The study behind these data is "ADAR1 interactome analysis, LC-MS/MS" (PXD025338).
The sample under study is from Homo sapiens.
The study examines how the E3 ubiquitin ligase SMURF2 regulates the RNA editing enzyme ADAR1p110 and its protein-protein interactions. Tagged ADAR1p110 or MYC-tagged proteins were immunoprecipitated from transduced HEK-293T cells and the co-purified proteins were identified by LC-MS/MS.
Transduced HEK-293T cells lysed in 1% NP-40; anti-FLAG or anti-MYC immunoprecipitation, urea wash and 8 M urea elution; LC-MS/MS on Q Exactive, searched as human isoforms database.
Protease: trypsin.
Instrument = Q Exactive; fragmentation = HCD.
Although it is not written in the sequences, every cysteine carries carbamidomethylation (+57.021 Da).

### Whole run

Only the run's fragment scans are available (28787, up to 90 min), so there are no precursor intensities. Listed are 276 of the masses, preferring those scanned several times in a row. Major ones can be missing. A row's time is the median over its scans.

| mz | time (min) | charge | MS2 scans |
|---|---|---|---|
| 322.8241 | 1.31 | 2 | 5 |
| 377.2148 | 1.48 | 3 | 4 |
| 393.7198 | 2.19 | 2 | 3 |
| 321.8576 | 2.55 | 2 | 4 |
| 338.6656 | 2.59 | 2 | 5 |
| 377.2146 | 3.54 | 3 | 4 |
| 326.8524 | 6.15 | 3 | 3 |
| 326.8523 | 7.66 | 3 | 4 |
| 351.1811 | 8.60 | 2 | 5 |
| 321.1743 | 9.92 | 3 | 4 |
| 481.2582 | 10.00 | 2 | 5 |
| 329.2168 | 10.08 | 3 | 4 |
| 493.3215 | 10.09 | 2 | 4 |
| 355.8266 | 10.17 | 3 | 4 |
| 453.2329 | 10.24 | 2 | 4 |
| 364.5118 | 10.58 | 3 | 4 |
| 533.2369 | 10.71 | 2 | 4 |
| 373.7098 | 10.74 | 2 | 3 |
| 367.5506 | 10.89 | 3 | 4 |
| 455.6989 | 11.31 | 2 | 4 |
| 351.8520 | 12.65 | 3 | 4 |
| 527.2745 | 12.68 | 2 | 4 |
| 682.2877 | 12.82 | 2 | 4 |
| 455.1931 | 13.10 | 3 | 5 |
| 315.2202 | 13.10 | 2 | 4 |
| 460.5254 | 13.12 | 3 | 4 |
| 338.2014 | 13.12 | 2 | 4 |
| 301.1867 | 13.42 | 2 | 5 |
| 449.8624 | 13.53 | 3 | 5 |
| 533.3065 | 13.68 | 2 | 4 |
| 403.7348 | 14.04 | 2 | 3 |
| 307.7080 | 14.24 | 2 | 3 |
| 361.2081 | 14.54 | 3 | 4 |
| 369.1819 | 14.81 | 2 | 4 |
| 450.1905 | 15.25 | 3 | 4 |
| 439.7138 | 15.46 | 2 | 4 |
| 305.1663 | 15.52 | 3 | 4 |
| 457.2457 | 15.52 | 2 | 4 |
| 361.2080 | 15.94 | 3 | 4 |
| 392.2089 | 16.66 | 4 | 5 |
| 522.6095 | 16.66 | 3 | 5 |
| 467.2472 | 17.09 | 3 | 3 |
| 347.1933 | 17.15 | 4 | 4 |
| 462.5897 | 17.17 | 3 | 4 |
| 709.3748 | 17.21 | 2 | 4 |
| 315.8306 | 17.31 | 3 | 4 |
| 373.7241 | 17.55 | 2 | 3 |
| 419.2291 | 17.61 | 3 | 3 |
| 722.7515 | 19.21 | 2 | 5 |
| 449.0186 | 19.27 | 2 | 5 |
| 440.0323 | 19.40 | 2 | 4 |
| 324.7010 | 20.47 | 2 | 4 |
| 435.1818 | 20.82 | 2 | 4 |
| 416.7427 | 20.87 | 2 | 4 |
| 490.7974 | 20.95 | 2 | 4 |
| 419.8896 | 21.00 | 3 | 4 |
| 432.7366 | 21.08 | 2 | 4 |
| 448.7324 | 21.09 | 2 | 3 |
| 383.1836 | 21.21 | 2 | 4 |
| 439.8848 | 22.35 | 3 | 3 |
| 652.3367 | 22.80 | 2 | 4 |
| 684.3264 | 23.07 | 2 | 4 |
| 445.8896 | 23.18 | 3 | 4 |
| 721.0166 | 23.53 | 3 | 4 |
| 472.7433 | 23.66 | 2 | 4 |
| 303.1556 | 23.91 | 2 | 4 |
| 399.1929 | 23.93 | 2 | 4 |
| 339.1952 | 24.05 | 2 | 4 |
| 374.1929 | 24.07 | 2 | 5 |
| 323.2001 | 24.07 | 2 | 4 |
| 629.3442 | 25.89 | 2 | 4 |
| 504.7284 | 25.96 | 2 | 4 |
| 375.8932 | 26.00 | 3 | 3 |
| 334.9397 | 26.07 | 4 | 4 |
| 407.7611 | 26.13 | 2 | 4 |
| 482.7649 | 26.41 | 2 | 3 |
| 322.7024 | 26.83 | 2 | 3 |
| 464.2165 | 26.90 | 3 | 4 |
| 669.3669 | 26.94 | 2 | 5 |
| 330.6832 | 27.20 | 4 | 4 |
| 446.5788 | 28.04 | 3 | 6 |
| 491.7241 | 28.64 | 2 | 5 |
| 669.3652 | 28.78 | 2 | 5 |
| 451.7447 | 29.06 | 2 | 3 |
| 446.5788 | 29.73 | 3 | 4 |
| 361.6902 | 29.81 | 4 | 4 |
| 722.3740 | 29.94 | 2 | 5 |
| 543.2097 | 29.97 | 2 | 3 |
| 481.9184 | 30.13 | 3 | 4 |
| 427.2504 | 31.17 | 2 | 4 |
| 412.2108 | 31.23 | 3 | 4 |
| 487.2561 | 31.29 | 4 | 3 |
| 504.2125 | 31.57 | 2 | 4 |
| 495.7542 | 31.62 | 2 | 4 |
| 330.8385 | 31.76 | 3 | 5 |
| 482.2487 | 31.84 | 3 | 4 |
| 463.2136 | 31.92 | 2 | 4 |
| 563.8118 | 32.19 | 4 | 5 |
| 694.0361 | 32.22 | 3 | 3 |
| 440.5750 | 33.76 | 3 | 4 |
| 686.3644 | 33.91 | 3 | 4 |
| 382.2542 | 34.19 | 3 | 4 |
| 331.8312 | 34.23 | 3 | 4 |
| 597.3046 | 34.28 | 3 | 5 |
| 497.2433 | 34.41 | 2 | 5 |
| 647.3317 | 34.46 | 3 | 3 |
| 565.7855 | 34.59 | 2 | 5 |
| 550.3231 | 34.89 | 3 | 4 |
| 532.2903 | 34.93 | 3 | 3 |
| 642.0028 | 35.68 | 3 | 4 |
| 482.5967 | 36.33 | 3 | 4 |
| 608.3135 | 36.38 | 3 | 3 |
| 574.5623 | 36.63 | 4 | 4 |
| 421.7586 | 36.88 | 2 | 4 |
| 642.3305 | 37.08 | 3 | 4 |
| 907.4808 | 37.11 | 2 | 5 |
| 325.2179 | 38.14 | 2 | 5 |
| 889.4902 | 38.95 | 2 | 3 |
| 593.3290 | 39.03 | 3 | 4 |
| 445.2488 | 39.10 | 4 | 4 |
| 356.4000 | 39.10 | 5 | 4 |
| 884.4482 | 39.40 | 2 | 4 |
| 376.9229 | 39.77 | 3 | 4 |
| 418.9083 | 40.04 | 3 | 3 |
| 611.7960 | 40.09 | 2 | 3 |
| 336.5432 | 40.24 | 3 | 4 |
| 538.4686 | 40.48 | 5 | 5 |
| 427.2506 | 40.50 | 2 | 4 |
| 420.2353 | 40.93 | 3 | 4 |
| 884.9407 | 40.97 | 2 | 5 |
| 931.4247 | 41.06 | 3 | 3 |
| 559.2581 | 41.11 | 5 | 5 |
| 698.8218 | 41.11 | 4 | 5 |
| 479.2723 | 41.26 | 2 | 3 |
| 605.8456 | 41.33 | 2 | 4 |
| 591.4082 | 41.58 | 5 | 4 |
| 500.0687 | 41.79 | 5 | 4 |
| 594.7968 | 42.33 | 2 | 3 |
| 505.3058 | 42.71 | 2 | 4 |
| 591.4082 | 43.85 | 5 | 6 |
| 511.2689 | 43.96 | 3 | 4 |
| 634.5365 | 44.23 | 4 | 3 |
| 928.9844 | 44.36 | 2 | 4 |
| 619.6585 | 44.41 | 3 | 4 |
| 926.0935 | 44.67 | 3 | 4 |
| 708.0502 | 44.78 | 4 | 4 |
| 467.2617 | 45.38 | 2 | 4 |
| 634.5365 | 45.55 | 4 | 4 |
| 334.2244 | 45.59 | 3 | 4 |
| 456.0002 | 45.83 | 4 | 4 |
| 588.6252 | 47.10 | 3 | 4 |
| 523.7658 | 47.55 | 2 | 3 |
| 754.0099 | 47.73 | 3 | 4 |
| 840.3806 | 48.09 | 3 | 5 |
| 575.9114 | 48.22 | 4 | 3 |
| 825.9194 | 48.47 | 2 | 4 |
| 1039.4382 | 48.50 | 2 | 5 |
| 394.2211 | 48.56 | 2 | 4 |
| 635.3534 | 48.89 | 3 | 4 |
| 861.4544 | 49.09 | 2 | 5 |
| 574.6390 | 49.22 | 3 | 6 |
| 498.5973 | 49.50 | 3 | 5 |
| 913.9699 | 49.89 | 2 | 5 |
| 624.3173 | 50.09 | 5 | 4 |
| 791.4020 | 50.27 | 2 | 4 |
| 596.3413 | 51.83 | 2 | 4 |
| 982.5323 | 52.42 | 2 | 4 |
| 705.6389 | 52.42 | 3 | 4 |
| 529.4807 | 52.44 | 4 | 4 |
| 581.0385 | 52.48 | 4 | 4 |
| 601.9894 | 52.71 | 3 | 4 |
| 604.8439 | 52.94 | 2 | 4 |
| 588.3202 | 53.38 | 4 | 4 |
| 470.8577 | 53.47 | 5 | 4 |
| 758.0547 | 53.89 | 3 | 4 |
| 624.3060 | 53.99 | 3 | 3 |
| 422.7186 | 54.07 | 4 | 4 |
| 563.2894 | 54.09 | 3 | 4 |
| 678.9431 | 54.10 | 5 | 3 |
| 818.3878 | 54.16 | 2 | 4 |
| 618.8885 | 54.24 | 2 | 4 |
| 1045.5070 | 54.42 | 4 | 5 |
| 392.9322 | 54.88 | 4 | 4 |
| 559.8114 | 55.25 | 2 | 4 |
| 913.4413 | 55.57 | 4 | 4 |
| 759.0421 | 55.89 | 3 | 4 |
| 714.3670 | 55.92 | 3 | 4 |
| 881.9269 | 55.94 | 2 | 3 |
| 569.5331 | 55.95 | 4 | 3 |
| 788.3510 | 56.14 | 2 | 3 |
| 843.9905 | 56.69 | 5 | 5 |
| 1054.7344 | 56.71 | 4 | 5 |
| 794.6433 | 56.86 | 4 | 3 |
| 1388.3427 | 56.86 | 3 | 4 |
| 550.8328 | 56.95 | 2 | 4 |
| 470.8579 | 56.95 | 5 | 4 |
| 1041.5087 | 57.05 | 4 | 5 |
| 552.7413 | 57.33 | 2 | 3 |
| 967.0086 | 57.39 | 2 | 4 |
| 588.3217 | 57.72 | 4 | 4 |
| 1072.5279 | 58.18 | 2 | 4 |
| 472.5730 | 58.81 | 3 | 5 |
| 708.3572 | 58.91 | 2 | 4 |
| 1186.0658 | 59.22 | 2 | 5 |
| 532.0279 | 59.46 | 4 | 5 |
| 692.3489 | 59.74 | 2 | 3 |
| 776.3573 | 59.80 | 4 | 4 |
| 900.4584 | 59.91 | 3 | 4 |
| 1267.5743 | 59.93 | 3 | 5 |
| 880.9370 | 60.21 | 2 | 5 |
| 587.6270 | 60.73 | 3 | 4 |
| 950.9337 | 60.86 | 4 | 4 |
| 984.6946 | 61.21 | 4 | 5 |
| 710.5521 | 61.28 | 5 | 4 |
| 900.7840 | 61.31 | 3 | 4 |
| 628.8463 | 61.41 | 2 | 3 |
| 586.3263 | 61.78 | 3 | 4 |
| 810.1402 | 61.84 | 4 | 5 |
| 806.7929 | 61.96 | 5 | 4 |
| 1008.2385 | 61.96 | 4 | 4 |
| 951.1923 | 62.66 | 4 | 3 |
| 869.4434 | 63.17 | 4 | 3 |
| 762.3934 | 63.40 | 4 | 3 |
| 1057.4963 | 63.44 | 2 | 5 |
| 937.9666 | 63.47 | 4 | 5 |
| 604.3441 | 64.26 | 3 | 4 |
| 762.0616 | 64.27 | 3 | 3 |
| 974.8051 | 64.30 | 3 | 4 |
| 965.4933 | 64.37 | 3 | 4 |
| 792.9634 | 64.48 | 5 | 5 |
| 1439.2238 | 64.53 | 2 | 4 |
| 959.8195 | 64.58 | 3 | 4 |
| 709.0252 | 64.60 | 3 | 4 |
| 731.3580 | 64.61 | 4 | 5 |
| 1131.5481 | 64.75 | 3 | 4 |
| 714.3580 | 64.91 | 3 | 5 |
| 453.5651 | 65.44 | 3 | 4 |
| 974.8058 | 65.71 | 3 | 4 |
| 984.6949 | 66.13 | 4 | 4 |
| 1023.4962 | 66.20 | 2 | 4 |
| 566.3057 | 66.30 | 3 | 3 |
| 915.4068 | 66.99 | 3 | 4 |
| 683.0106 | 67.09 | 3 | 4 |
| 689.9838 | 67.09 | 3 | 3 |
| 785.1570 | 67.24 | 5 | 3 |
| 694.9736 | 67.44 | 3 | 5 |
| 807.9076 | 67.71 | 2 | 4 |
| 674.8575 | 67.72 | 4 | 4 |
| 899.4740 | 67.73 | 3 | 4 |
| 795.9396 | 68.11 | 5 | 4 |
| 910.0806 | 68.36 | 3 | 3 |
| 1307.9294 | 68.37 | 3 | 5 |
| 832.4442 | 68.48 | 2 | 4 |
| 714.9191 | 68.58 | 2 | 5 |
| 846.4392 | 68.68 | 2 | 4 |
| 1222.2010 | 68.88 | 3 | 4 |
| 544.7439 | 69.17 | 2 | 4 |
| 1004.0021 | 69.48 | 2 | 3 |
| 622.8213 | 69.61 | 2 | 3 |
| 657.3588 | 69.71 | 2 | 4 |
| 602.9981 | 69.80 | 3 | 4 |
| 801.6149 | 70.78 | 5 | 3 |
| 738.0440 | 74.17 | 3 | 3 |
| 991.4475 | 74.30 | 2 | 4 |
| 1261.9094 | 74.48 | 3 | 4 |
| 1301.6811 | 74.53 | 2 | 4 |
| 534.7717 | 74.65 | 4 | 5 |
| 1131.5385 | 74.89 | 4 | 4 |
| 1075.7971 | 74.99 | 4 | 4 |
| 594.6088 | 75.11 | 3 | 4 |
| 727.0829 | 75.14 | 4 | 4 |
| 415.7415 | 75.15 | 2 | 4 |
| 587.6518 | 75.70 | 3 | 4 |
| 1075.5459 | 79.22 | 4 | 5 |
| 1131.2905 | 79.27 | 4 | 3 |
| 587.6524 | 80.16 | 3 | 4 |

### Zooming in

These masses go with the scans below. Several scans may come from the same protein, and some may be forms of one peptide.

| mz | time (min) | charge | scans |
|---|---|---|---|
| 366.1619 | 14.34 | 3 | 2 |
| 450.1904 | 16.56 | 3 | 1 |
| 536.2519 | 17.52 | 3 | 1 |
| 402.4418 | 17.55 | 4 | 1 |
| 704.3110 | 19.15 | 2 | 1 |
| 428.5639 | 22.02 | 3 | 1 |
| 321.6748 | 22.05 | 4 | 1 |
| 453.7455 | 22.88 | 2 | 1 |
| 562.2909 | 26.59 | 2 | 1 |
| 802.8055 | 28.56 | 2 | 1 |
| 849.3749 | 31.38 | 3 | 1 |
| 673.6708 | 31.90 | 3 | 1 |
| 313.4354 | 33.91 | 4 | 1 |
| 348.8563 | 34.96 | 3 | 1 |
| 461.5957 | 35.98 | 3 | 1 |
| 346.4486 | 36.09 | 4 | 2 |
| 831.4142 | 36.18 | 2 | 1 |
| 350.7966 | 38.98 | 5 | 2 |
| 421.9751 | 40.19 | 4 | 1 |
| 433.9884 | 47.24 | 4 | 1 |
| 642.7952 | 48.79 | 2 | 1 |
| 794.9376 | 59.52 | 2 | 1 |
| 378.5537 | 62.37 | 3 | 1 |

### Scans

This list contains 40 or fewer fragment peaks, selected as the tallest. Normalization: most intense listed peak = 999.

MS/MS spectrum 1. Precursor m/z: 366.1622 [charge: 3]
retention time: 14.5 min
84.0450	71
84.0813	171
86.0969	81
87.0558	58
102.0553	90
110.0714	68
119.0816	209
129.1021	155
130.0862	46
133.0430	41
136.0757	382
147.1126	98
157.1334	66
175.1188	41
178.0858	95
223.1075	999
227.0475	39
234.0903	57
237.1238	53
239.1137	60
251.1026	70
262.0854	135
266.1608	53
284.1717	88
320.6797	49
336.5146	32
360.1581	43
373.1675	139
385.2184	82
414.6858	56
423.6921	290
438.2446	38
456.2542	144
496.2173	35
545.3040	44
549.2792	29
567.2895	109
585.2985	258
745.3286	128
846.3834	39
What each peak is: 175.12 = y1, 585.30 = y4, 745.33 = y5, 373.17 = y5^2, 237.12 = a2, 360.16 = p-H2O^3, 86.10 = Imm-L/I, 110.07 = Imm-H, 133.04 = Imm-C(cam), 136.08 = Imm-Y
Putative peptide: TYSCIHCR
Match confidence: 25%
Source protein: Protein yippee-like 2 (YPEL2, Q96QA6) (or a close relative), if the peptide is right

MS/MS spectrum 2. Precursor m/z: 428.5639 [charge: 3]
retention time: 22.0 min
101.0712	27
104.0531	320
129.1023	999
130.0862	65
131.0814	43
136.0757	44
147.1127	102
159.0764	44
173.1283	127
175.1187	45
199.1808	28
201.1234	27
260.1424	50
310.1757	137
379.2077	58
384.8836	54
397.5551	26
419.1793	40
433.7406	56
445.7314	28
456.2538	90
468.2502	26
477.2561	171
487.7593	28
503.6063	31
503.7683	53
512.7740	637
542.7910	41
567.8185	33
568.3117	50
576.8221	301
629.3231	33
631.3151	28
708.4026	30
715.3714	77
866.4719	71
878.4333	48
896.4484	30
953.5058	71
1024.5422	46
What each peak is: 147.11 = y1, 310.18 = y2, 708.40 = y5, 866.47 = y7, 433.74 = y7^2, 953.51 = y8, 477.26 = y8^2, 1024.54 = y9, 512.77 = y9^2, 576.82 = y10^2, 384.88 = y10^3, 260.14 = b2, 487.76 = b9^2, 129.10 = y1-H2O, 130.09 = y1-NH3, 468.25 = y8-H2O^2, 503.77 = y9-H2O^2, 567.82 = y10-H2O^2, 568.31 = y10-NH3^2, 131.08 = internal-AS-CO, 159.08 = internal-AS, 104.05 = Imm-M, 136.08 = Imm-Y
Putative peptide: MKASGTLREYK
Match confidence: 99%
Source protein: Large ribosomal subunit protein eL20 (RPL18A, Q02543)

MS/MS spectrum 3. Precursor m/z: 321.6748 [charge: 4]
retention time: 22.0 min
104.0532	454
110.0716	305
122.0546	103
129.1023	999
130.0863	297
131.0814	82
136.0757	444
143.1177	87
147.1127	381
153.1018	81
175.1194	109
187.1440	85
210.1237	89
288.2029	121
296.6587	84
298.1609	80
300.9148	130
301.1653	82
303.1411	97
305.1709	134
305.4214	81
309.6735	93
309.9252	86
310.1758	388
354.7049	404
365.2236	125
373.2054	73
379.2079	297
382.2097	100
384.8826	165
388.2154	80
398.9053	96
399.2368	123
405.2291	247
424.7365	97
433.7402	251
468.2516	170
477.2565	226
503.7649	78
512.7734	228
Same neutral mass as scan 2, in a different charge state and at about the same time. The peaks in common include that scan's y1, y2, y7^2, y8^2, y9^2 and y10^3.
What each peak is: 147.11 = y1, 310.18 = y2, 298.16 = y4^2, 354.70 = y5^2, 405.23 = y6^2, 433.74 = y7^2, 477.26 = y8^2, 512.77 = y9^2, 384.88 = y10^3, 129.10 = y1-H2O, 130.09 = y1-NH3, 424.74 = y7-H2O^2, 468.25 = y8-H2O^2, 503.76 = y9-H2O^2, 399.24 = internal-LRE, 104.05 = Imm-M, 136.08 = Imm-Y
Putative peptide: MKASGTLREYK
Match confidence: 99%
Source protein: Large ribosomal subunit protein eL20 (RPL18A, Q02543)

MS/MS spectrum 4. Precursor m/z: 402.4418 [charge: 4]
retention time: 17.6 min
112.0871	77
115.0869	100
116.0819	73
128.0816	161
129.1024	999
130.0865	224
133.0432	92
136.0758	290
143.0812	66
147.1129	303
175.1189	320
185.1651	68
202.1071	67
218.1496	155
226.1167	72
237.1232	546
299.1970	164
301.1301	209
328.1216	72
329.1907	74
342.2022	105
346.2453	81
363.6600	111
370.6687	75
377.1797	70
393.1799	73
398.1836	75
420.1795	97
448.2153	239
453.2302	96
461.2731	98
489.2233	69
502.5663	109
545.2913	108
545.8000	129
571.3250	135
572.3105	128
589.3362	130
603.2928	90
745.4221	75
What each peak is: 147.11 = y1, 218.15 = y2, 346.25 = y3, 461.27 = y4, 589.34 = y5, 745.42 = y7, 453.23 = y8^2, 603.29 = y10^2, 448.22 = y11^3, 502.57 = y12^3, 377.18 = y12^4, 129.10 = y1-H2O, 130.09 = y1-NH3, 571.33 = y5-H2O, 572.31 = y5-NH3, 237.12 = a2, 398.18 = p-NH3^4, 301.13 = internal-YH, 133.04 = Imm-C(cam), 136.08 = Imm-Y
Putative peptide: TYHYHCGVQDKAK
Match confidence: 99%
Source protein: PHD finger protein 6 (PHF6, Q8IWS0)

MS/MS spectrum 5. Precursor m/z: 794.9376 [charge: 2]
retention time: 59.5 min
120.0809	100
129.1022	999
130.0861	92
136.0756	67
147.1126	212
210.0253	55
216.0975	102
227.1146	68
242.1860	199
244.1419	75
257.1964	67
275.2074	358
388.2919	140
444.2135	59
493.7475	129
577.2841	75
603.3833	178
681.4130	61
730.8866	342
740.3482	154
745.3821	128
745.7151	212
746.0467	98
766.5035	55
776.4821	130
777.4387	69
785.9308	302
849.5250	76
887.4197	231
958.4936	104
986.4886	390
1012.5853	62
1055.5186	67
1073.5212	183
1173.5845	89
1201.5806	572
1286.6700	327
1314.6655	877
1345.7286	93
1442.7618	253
What each peak is: 147.11 = y1, 275.21 = y2, 388.29 = y3, 603.38 = y5, 849.53 = y7, 1012.59 = y8, 1345.73 = y10, 244.14 = b2, 577.28 = b4, 740.35 = b5, 887.42 = b6, 444.21 = b6^2, 986.49 = b7, 493.75 = b7^2, 1073.52 = b8, 1201.58 = b9, 1314.67 = b10, 1442.76 = b11, 129.10 = y1-H2O, 130.09 = y1-NH3, 257.20 = y2-H2O, 227.11 = b2-NH3, 1055.52 = b8-H2O, 958.49 = a7, 1173.58 = a9, 1286.67 = a10, 785.93 = p-H2O^2, 216.10 = internal-SQ, 242.19 = internal-LK, 120.08 = Imm-F, 136.08 = Imm-Y
Putative peptide: SRFWYFVSQLKK
Match confidence: 99%
Source protein: Large ribosomal subunit protein eL20 (RPL18A, Q02543)

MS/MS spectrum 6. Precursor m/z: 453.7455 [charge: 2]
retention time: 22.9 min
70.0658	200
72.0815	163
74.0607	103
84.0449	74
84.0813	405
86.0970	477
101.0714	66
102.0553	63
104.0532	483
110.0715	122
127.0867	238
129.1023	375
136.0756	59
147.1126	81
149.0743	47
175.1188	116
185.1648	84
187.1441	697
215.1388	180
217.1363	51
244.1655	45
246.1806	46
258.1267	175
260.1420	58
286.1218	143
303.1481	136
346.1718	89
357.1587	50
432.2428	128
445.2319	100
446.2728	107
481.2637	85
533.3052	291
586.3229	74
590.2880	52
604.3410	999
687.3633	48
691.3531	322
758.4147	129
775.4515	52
What each peak is: 175.12 = y1, 446.27 = y4, 533.31 = y5, 604.34 = y6, 303.15 = b2, 758.41 = y7-NH3, 286.12 = b2-NH3, 357.16 = b3-NH3, 445.23 = p-NH3^2, 187.14 = internal-TL-CO, 215.14 = internal-TL, 74.06 = Imm-T, 86.10 = Imm-L/I, 104.05 = Imm-M
Putative peptide: MK[Carbamyl]ASGTLR
Match confidence: 90%
Source protein: Large ribosomal subunit protein eL20 (RPL18A, Q02543)

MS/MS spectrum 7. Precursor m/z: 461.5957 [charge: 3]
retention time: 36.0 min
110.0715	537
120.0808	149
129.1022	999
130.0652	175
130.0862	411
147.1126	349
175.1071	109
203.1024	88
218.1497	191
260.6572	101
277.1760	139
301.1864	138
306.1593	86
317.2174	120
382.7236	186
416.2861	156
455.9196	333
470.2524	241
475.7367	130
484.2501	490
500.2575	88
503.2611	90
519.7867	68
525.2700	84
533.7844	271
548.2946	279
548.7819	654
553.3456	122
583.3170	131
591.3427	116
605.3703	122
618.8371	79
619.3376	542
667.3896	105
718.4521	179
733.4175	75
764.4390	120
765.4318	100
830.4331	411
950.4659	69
What each peak is: 147.11 = y1, 218.15 = y2, 317.22 = y3, 416.29 = y4, 553.35 = y5, 277.18 = y5^2, 667.39 = y6, 764.44 = y7, 382.72 = y7^2, 619.34 = b5, 830.43 = b7, 484.25 = b8^2, 533.78 = b9^2, 583.32 = b10^2, 618.84 = b11^2, 129.10 = y1-H2O, 130.09 = y1-NH3, 950.47 = b8-NH3, 475.74 = b8-NH3^2, 525.27 = b9-NH3^2, 591.34 = a5, 455.92 = p-NH3^3, 110.07 = Imm-H, 120.08 = Imm-F
Putative peptide: MRIFAPNHVVAK
Match confidence: 99%
Source protein: Large ribosomal subunit protein eL20 (RPL18A, Q02543)

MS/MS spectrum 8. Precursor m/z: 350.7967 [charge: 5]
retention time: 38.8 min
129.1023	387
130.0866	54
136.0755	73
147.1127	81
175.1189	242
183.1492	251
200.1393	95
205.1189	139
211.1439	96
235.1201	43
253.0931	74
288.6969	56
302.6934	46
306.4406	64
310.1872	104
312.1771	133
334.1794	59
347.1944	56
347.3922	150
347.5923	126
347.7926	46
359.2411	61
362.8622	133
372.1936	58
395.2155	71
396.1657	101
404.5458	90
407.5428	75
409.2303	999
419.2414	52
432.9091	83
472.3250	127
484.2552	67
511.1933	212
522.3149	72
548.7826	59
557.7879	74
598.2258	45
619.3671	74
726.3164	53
What each peak is: 175.12 = y1, 312.18 = y2, 409.23 = y3, 205.12 = y3^2, 522.31 = y4, 619.37 = y5, 310.19 = y5^2, 396.17 = b3-NH3, 511.19 = b4-NH3, 598.23 = b5-NH3, 726.32 = b6-NH3, 484.26 = b8-NH3^2, 557.79 = b9-NH3^2, 347.19 = p-H2O^5, 347.39 = p-NH3^5, 183.15 = internal-PL-CO, 211.14 = internal-PL, 235.12 = internal-PH, 253.09 = internal-HD, 347.59 = p-NH3^5 M+1, 347.79 = p-NH3^5 M+2
Putative peptide: QFHDSKIKFPLPHR
Match confidence: 90%
Source protein: Large ribosomal subunit protein eL20 (RPL18A, Q02543)

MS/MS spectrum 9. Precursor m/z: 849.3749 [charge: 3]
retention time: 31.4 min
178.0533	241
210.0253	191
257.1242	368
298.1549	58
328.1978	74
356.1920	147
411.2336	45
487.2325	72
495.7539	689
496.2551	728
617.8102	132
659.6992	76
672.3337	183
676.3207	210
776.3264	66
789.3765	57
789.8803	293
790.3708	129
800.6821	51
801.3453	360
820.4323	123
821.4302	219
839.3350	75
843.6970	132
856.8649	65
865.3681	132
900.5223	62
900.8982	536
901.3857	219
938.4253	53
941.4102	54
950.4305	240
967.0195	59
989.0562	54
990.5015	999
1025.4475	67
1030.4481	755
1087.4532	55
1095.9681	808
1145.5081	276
What each peak is: 938.43 = y8, 1025.45 = y9, 801.35 = y15^2, 865.37 = y16^2, 900.90 = y17^2, 950.43 = y18^2, 1030.45 = y19^2, 1095.97 = y20^2, 1145.51 = y21^2, 257.12 = b3, 356.19 = b4, 487.23 = b5, 856.86 = y16-NH3^2, 941.41 = y18-H2O^2, 1087.45 = y20-NH3^2, 328.20 = a4, 843.70 = p-NH3^3
Putative peptide: AGQVMCVAQGSGHTHSVGTVCCSR
Match confidence: 90%
Source protein: Transducin beta-like protein 3 (TBL3, Q12788)

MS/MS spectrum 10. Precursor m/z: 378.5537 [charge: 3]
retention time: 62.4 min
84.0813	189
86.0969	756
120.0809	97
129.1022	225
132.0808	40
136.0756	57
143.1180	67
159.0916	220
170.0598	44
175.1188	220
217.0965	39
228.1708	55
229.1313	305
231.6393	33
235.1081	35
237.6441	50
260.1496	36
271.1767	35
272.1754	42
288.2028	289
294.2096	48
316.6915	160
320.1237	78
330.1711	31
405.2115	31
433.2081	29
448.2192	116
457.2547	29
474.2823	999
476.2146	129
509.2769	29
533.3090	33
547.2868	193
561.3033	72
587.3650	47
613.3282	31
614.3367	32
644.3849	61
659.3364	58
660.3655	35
What each peak is: 175.12 = y1, 288.20 = y2, 474.28 = y3, 237.64 = y3^2, 587.37 = y4, 644.38 = y5, 228.17 = b2, 547.29 = b5, 660.37 = b6, 271.18 = y2-NH3, 457.25 = y3-NH3, 229.13 = y3-NH3^2, 509.28 = y8-NH3^2, 320.12 = internal-N[Deamidated]FG, 433.21 = internal-N[Deamidated]FGI, 448.22 = internal-KN[Deamidated]FG, 84.08 = Imm-K-NH3, 86.10 = Imm-L/I, 120.08 = Imm-F, 159.09 = Imm-W
Putative peptide: VKN[Deamidated]FGIWLR
Match confidence: 95%
Source protein: Large ribosomal subunit protein eL20 (RPL18A, Q02543)

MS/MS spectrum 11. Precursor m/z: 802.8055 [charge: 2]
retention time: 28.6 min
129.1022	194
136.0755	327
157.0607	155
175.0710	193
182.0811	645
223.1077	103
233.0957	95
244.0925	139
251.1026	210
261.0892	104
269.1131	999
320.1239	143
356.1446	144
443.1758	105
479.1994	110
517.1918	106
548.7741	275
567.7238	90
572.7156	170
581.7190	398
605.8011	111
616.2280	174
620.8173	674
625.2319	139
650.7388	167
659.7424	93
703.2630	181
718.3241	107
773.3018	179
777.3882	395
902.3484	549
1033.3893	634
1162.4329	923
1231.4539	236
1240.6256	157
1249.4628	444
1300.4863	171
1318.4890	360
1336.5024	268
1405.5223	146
What each peak is: 182.08 = y1, 269.11 = y2, 356.14 = y3, 443.18 = y4, 703.26 = y6, 773.30 = b8, 902.35 = b9, 1033.39 = b10, 1162.43 = b11, 581.72 = b11^2, 1249.46 = b12, 625.23 = b12^2, 1336.50 = b13, 251.10 = y2-H2O, 572.72 = b11-H2O^2, 1231.45 = b12-H2O, 616.23 = b12-H2O^2, 1318.49 = b13-H2O, 659.74 = b13-H2O^2, 1405.52 = b14-H2O, 157.06 = internal-SS-H2O, 175.07 = internal-SS, 233.10 = internal-EM-CO, 261.09 = internal-EM, 136.08 = Imm-Y
Putative peptide: STSSHGTDEMESSSY
Match confidence: 95%
Source protein: PHD finger protein 6 (PHF6, Q8IWS0)

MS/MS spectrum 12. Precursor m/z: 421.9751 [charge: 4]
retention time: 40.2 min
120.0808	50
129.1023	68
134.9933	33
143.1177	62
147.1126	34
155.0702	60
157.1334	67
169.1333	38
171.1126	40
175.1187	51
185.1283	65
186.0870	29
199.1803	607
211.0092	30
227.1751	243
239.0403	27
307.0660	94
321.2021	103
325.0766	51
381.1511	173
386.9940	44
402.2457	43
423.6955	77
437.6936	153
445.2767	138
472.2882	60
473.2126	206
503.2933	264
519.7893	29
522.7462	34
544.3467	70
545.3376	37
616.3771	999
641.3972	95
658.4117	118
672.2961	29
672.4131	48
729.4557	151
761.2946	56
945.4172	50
What each peak is: 147.11 = y1, 445.28 = y4, 544.35 = y5, 641.40 = y6, 321.20 = y6^2, 761.29 = b6, 381.15 = b6^2, 437.69 = b7^2, 945.42 = b8, 473.21 = b8^2, 522.75 = b9^2, 129.10 = y1-H2O
Putative peptide: NHDHQEIAVPVANLK
Match confidence: 99%
Source protein: Nucleoplasmin-3 (NPM3, O75607)

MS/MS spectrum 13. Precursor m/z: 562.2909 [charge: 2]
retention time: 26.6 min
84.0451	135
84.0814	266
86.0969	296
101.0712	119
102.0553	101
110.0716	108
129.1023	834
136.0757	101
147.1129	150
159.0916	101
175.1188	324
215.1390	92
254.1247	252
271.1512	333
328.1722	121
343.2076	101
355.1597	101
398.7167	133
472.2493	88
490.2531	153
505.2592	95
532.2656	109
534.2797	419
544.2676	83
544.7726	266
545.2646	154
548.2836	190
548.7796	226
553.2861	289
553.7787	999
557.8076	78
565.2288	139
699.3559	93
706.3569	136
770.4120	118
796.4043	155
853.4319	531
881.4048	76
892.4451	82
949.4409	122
What each peak is: 175.12 = y1, 699.36 = y6, 796.40 = y7, 853.43 = y8, 271.15 = b2, 328.17 = b3, 706.36 = b7, 892.45 = b8, 254.12 = b2-NH3, 553.29 = p-H2O^2, 553.78 = p-NH3^2, 159.09 = Imm-W
Putative peptide: NRGPPPSWGR
Match confidence: 99%
Source protein: Serine/arginine-rich splicing factor 3 (SRSF3, P84103)

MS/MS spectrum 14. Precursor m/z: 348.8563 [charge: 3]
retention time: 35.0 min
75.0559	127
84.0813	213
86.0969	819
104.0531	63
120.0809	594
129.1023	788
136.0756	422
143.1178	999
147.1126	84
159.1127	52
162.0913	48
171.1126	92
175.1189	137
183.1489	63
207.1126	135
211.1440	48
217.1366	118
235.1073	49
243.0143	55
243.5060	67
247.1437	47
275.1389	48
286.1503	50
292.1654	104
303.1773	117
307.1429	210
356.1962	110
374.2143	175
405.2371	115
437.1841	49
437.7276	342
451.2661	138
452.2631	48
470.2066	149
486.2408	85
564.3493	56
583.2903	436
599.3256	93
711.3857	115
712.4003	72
What each peak is: 147.11 = y1, 307.14 = y2, 470.21 = y3, 583.29 = y4, 711.39 = y5, 356.20 = y5^2, 437.73 = y6^2, 171.11 = b2, 129.10 = y1-H2O, 143.12 = a2, 292.17 = internal-YK, 437.18 = internal-LYC, 84.08 = Imm-K-NH3, 86.10 = Imm-L/I, 136.08 = Imm-Y
Putative peptide: GIYKLYCK
Match confidence: 99%
Source protein: PHD finger protein 6 (PHF6, Q8IWS0)

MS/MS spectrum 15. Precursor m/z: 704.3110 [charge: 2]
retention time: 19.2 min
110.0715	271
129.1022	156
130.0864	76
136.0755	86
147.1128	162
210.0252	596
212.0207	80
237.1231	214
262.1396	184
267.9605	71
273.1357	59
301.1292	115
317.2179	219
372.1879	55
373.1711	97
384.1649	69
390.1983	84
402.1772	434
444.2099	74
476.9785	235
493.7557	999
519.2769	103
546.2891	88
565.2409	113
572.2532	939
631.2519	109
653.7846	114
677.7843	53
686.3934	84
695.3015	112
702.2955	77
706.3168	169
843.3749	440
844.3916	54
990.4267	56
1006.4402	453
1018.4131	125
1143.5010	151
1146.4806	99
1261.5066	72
Compared with scan 4, this peptide measures about 199.13 Da lighter. The peaks in common include scan 4's y1. Moved by the same mass: that scan's y4 to 262.14 (y2 here), y5 to 390.20 (y3 here), y7 to 546.29 (y5 here).
What each peak is: 147.11 = y1, 262.14 = y2, 390.20 = y3, 546.29 = y5, 706.32 = y6, 843.37 = y7, 1006.44 = y8, 1143.50 = y9, 572.25 = y9^2, 653.78 = y10^2, 402.18 = b3, 565.24 = b4, 702.30 = b5, 1018.41 = b8, 1146.48 = b9, 1261.51 = b10, 631.25 = b10^2, 129.10 = y1-H2O, 130.09 = y1-NH3, 372.19 = y3-H2O, 373.17 = y3-NH3, 384.16 = b3-H2O, 237.12 = a2, 990.43 = a8, 695.30 = p-H2O^2, 273.14 = internal-YH-CO, 301.13 = internal-YH, 110.07 = Imm-H, 136.08 = Imm-Y
Putative peptide: TYHYHCGVQDK
Match confidence: 99%
Source protein: PHD finger protein 6 (PHF6, Q8IWS0)

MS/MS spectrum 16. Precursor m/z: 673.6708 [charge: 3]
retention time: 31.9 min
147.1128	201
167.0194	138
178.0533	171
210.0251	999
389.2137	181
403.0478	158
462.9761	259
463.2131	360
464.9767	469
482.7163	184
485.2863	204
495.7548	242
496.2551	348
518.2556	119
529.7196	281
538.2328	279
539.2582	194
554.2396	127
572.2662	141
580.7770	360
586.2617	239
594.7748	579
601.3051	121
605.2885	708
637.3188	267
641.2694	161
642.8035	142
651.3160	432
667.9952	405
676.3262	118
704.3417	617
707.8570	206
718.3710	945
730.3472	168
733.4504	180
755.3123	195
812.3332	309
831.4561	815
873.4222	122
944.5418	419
What each peak is: 147.11 = y1, 389.21 = y3, 518.26 = y4, 605.29 = y5, 718.37 = y6, 831.46 = y7, 944.54 = y8, 601.31 = b5, 730.35 = b6, 538.23 = b9^2, 594.77 = b10^2, 651.32 = b11^2, 707.86 = b12^2, 529.72 = b9-NH3^2, 586.26 = b10-NH3^2, 642.80 = b11-NH3^2, 668.00 = p-NH3^3
Putative peptide: SNRDKECGQLLISENQK
Match confidence: 99%
Source protein: PHD finger protein 6 (PHF6, Q8IWS0)

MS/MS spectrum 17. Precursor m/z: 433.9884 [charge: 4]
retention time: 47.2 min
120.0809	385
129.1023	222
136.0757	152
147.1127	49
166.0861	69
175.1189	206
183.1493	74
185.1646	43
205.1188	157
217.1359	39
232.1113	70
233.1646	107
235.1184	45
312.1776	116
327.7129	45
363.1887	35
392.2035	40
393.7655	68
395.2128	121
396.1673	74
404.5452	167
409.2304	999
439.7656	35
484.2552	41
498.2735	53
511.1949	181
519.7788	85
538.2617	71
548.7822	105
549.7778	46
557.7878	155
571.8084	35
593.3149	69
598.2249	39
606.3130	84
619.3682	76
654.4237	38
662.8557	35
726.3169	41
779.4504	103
Against scan 8, this peptide measures about 17.02 Da lighter. Shared peaks include that scan's y1, y2, y3, y3^2 and y5.
What each peak is: 175.12 = y1, 312.18 = y2, 409.23 = y3, 205.12 = y3^2, 619.37 = y5, 396.17 = b3, 511.19 = b4, 598.22 = b5, 726.32 = b6, 484.26 = b8^2, 557.79 = b9^2, 606.31 = b10^2, 404.55 = b10^3, 662.86 = b11^2, 392.20 = y3-NH3, 548.78 = b9-H2O^2, 235.12 = internal-PH, 120.08 = Imm-F
Putative peptide: [Gln->pyro-Glu]-QFHDSKIKFPLPHR
Match confidence: 99%
Source protein: Large ribosomal subunit protein eL20 (RPL18A, Q02543)

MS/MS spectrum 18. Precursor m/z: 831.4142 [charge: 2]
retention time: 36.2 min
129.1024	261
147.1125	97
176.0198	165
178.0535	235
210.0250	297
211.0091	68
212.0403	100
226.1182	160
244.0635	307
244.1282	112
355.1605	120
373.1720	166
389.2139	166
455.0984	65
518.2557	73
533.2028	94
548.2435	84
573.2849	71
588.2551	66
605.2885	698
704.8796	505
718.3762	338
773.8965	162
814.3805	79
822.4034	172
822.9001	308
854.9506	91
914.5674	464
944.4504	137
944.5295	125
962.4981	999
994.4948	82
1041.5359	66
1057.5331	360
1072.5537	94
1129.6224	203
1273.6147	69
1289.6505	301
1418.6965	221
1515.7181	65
Compared with scan 16, the neutral mass is about 357.18 Da lighter. The peaks in common include that scan's y1, y3, y4, y5 and y6. Shifted by that mass: that scan's b5 to 244.13 (b2 here), b6 to 373.17 (b3 here).
What each peak is: 147.11 = y1, 389.21 = y3, 518.26 = y4, 605.29 = y5, 718.38 = y6, 1129.62 = y10, 1289.65 = y11, 1418.70 = y12, 773.90 = y13^2, 244.13 = b2, 373.17 = b3, 533.20 = b4, 944.45 = b8, 1057.53 = b9, 1273.61 = b11, 1515.72 = b13, 129.10 = y1-H2O, 588.26 = y5-NH3, 226.12 = b2-H2O, 355.16 = b3-H2O, 822.40 = p-H2O^2, 822.90 = p-NH3^2
Putative peptide: DKECGQLLISENQK
Match confidence: 99%
Source protein: PHD finger protein 6 (PHF6, Q8IWS0)

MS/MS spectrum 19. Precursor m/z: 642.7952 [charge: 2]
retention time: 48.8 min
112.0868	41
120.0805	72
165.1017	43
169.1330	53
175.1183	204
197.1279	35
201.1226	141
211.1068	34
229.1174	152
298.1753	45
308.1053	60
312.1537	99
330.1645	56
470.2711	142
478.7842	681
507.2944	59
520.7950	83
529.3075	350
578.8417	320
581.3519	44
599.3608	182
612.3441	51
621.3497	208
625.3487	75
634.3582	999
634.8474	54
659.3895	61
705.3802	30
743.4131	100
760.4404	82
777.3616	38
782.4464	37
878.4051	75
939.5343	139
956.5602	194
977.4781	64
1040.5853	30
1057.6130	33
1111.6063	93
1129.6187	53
What each peak is: 175.12 = y1, 777.36 = y6, 878.41 = y7, 977.48 = y8, 308.11 = b2, 112.09 = Imm-R-NH3, 120.08 = Imm-F
Putative peptide: FCVTWNTNSR
Match confidence: 90%
Source protein: Transducin beta-like protein 3 (TBL3, Q12788)

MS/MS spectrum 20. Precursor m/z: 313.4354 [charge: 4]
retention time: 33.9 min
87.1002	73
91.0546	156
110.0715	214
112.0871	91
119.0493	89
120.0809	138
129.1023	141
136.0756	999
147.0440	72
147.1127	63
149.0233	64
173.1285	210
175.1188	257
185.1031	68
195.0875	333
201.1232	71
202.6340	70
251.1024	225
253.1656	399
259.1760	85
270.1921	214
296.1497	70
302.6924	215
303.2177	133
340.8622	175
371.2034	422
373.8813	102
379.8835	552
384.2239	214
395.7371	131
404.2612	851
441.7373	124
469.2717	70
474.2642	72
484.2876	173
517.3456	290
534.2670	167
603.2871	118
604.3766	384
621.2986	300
What each peak is: 175.12 = y1, 404.26 = y3, 202.63 = y3^2, 517.35 = y4, 259.18 = y4^2, 604.38 = y5, 302.69 = y5^2, 384.22 = y6^2, 441.74 = y7^2, 379.88 = y9^3, 270.19 = b2, 484.29 = b4, 253.17 = b2-NH3, 173.13 = internal-SI-CO, 201.12 = internal-SI, 251.10 = internal-YS, 371.20 = internal-RVD, 534.27 = internal-RVDY, 112.09 = Imm-R-NH3, 136.08 = Imm-Y
Putative peptide: IRVDYSITKR
Match confidence: 99%
Source protein: Transformer-2 protein homolog alpha (TRA2A, Q13595)

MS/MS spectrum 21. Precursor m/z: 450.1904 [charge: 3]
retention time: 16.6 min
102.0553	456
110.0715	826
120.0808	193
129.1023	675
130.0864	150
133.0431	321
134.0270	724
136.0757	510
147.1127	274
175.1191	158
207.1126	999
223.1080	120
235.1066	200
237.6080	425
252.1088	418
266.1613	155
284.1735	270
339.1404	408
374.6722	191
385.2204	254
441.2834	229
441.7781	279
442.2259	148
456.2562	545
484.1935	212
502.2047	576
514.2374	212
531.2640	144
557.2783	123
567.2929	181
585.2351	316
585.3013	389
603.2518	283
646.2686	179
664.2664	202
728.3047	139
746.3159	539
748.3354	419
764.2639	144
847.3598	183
What each peak is: none
Putative peptide: unassigned

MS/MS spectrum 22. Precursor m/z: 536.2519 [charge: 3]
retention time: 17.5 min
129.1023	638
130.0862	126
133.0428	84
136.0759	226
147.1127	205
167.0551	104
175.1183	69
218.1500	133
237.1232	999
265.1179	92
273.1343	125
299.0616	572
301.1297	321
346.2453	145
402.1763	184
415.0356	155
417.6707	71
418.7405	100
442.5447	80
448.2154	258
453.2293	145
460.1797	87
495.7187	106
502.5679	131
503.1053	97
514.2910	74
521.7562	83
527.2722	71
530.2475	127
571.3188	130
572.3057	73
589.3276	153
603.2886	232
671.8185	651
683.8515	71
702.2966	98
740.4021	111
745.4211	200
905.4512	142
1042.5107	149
The same neutral mass as scan 4, in a different charge state and at about the same time. The peaks in common include that scan's y2, y3, y5, y7, y8^2, y10^2, y11^3 and y12^3.
What each peak is: 147.11 = y1, 218.15 = y2, 346.25 = y3, 589.33 = y5, 745.42 = y7, 905.45 = y8, 453.23 = y8^2, 1042.51 = y9, 521.76 = y9^2, 603.29 = y10^2, 671.82 = y11^2, 448.22 = y11^3, 502.57 = y12^3, 265.12 = b2, 402.18 = b3, 702.30 = b5, 460.18 = b7^2, 129.10 = y1-H2O, 130.09 = y1-NH3, 571.32 = y5-H2O, 572.31 = y5-NH3, 237.12 = a2, 530.25 = p-H2O^3, 273.13 = internal-YH-CO, 301.13 = internal-YH, 133.04 = Imm-C(cam), 136.08 = Imm-Y
Putative peptide: TYHYHCGVQDKAK
Match confidence: 99%
Source protein: PHD finger protein 6 (PHF6, Q8IWS0)

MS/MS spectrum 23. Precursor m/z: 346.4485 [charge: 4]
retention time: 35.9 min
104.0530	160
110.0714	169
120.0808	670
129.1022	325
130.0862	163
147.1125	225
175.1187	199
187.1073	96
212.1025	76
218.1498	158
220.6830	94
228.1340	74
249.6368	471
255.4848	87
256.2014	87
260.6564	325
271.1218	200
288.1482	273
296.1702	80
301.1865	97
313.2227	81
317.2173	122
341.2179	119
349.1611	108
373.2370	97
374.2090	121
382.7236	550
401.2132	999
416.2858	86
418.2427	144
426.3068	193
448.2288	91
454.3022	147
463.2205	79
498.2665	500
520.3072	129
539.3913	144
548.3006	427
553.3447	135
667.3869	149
Same neutral mass as scan 7, at another charge and at about the same time. Recurring here: that scan's y1, y2, y3, y4, y5, y6 and y7^2.
What each peak is: 147.11 = y1, 218.15 = y2, 317.22 = y3, 416.29 = y4, 553.34 = y5, 667.39 = y6, 382.72 = y7^2, 255.48 = y7^3, 418.24 = y8^2, 288.15 = b2, 548.30 = b4, 129.10 = y1-H2O, 130.09 = y1-NH3, 374.21 = y7-NH3^2, 271.12 = b2-NH3, 373.24 = a3, 520.31 = a4, 212.10 = internal-PN, 349.16 = internal-PNH, 448.23 = internal-PNHV, 104.05 = Imm-M, 110.07 = Imm-H, 120.08 = Imm-F
Putative peptide: MRIFAPNHVVAK
Match confidence: 99%
Source protein: Large ribosomal subunit protein eL20 (RPL18A, Q02543)

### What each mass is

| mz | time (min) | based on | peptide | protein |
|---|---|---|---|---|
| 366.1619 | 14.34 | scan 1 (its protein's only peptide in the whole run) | TYSCIHCR (only a guess) | YPEL2 (or a close relative), if the peptide is right (rests on one peptide) |
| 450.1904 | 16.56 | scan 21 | no label | - |
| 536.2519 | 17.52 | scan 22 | TYHYHCGVQDKAK | PHF6 |
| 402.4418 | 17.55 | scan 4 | TYHYHCGVQDKAK | PHF6 |
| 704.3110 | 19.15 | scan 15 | TYHYHCGVQDK | PHF6 |
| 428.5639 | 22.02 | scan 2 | MKASGTLREYK | RPL18A |
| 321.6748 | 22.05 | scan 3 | MKASGTLREYK | RPL18A |
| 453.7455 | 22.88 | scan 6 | MK[Carbamyl]ASGTLR | RPL18A |
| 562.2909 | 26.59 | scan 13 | NRGPPPSWGR | SRSF3 |
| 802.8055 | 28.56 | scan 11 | STSSHGTDEMESSSY | PHF6 |
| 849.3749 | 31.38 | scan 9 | AGQVMCVAQGSGHTHSVGTVCCSR | TBL3 |
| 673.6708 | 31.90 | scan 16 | SNRDKECGQLLISENQK | PHF6 |
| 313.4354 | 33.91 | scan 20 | IRVDYSITKR | TRA2A |
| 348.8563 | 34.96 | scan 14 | GIYKLYCK | PHF6 |
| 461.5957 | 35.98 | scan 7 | MRIFAPNHVVAK | RPL18A |
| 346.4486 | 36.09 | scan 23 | MRIFAPNHVVAK | RPL18A |
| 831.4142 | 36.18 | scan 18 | DKECGQLLISENQK | PHF6 |
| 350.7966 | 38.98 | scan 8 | QFHDSKIKFPLPHR | RPL18A |
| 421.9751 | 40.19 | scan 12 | NHDHQEIAVPVANLK | NPM3 |
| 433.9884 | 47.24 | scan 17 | [Gln->pyro-Glu]-QFHDSKIKFPLPHR | RPL18A |
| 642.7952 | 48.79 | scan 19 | FCVTWNTNSR | TBL3 |
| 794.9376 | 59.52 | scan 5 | SRFWYFVSQLKK | RPL18A |
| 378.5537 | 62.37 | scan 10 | VKN[Deamidated]FGIWLR | RPL18A |

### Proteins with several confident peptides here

- Scans 2, 3, 5, 6, 7, 8, 10, 17 and 23: 6 peptides of Large ribosomal subunit protein eL20 (RPL18A, Q02543). These scans cover residues 1-11, 30-53, 75-83 and 144-157 of its 176 residues.
- Scans 4, 11, 14, 15, 16, 18 and 22: 6 peptides of PHD finger protein 6 (PHF6, Q8IWS0). These scans cover residues 22-38, 181-195, 300-312 and 320-327 of its 365 residues.
- Scans 9 and 19: 2 peptides of Transducin beta-like protein 3 (TBL3, Q12788). These scans cover residues 408-431 and 717-726 of its 808 residues.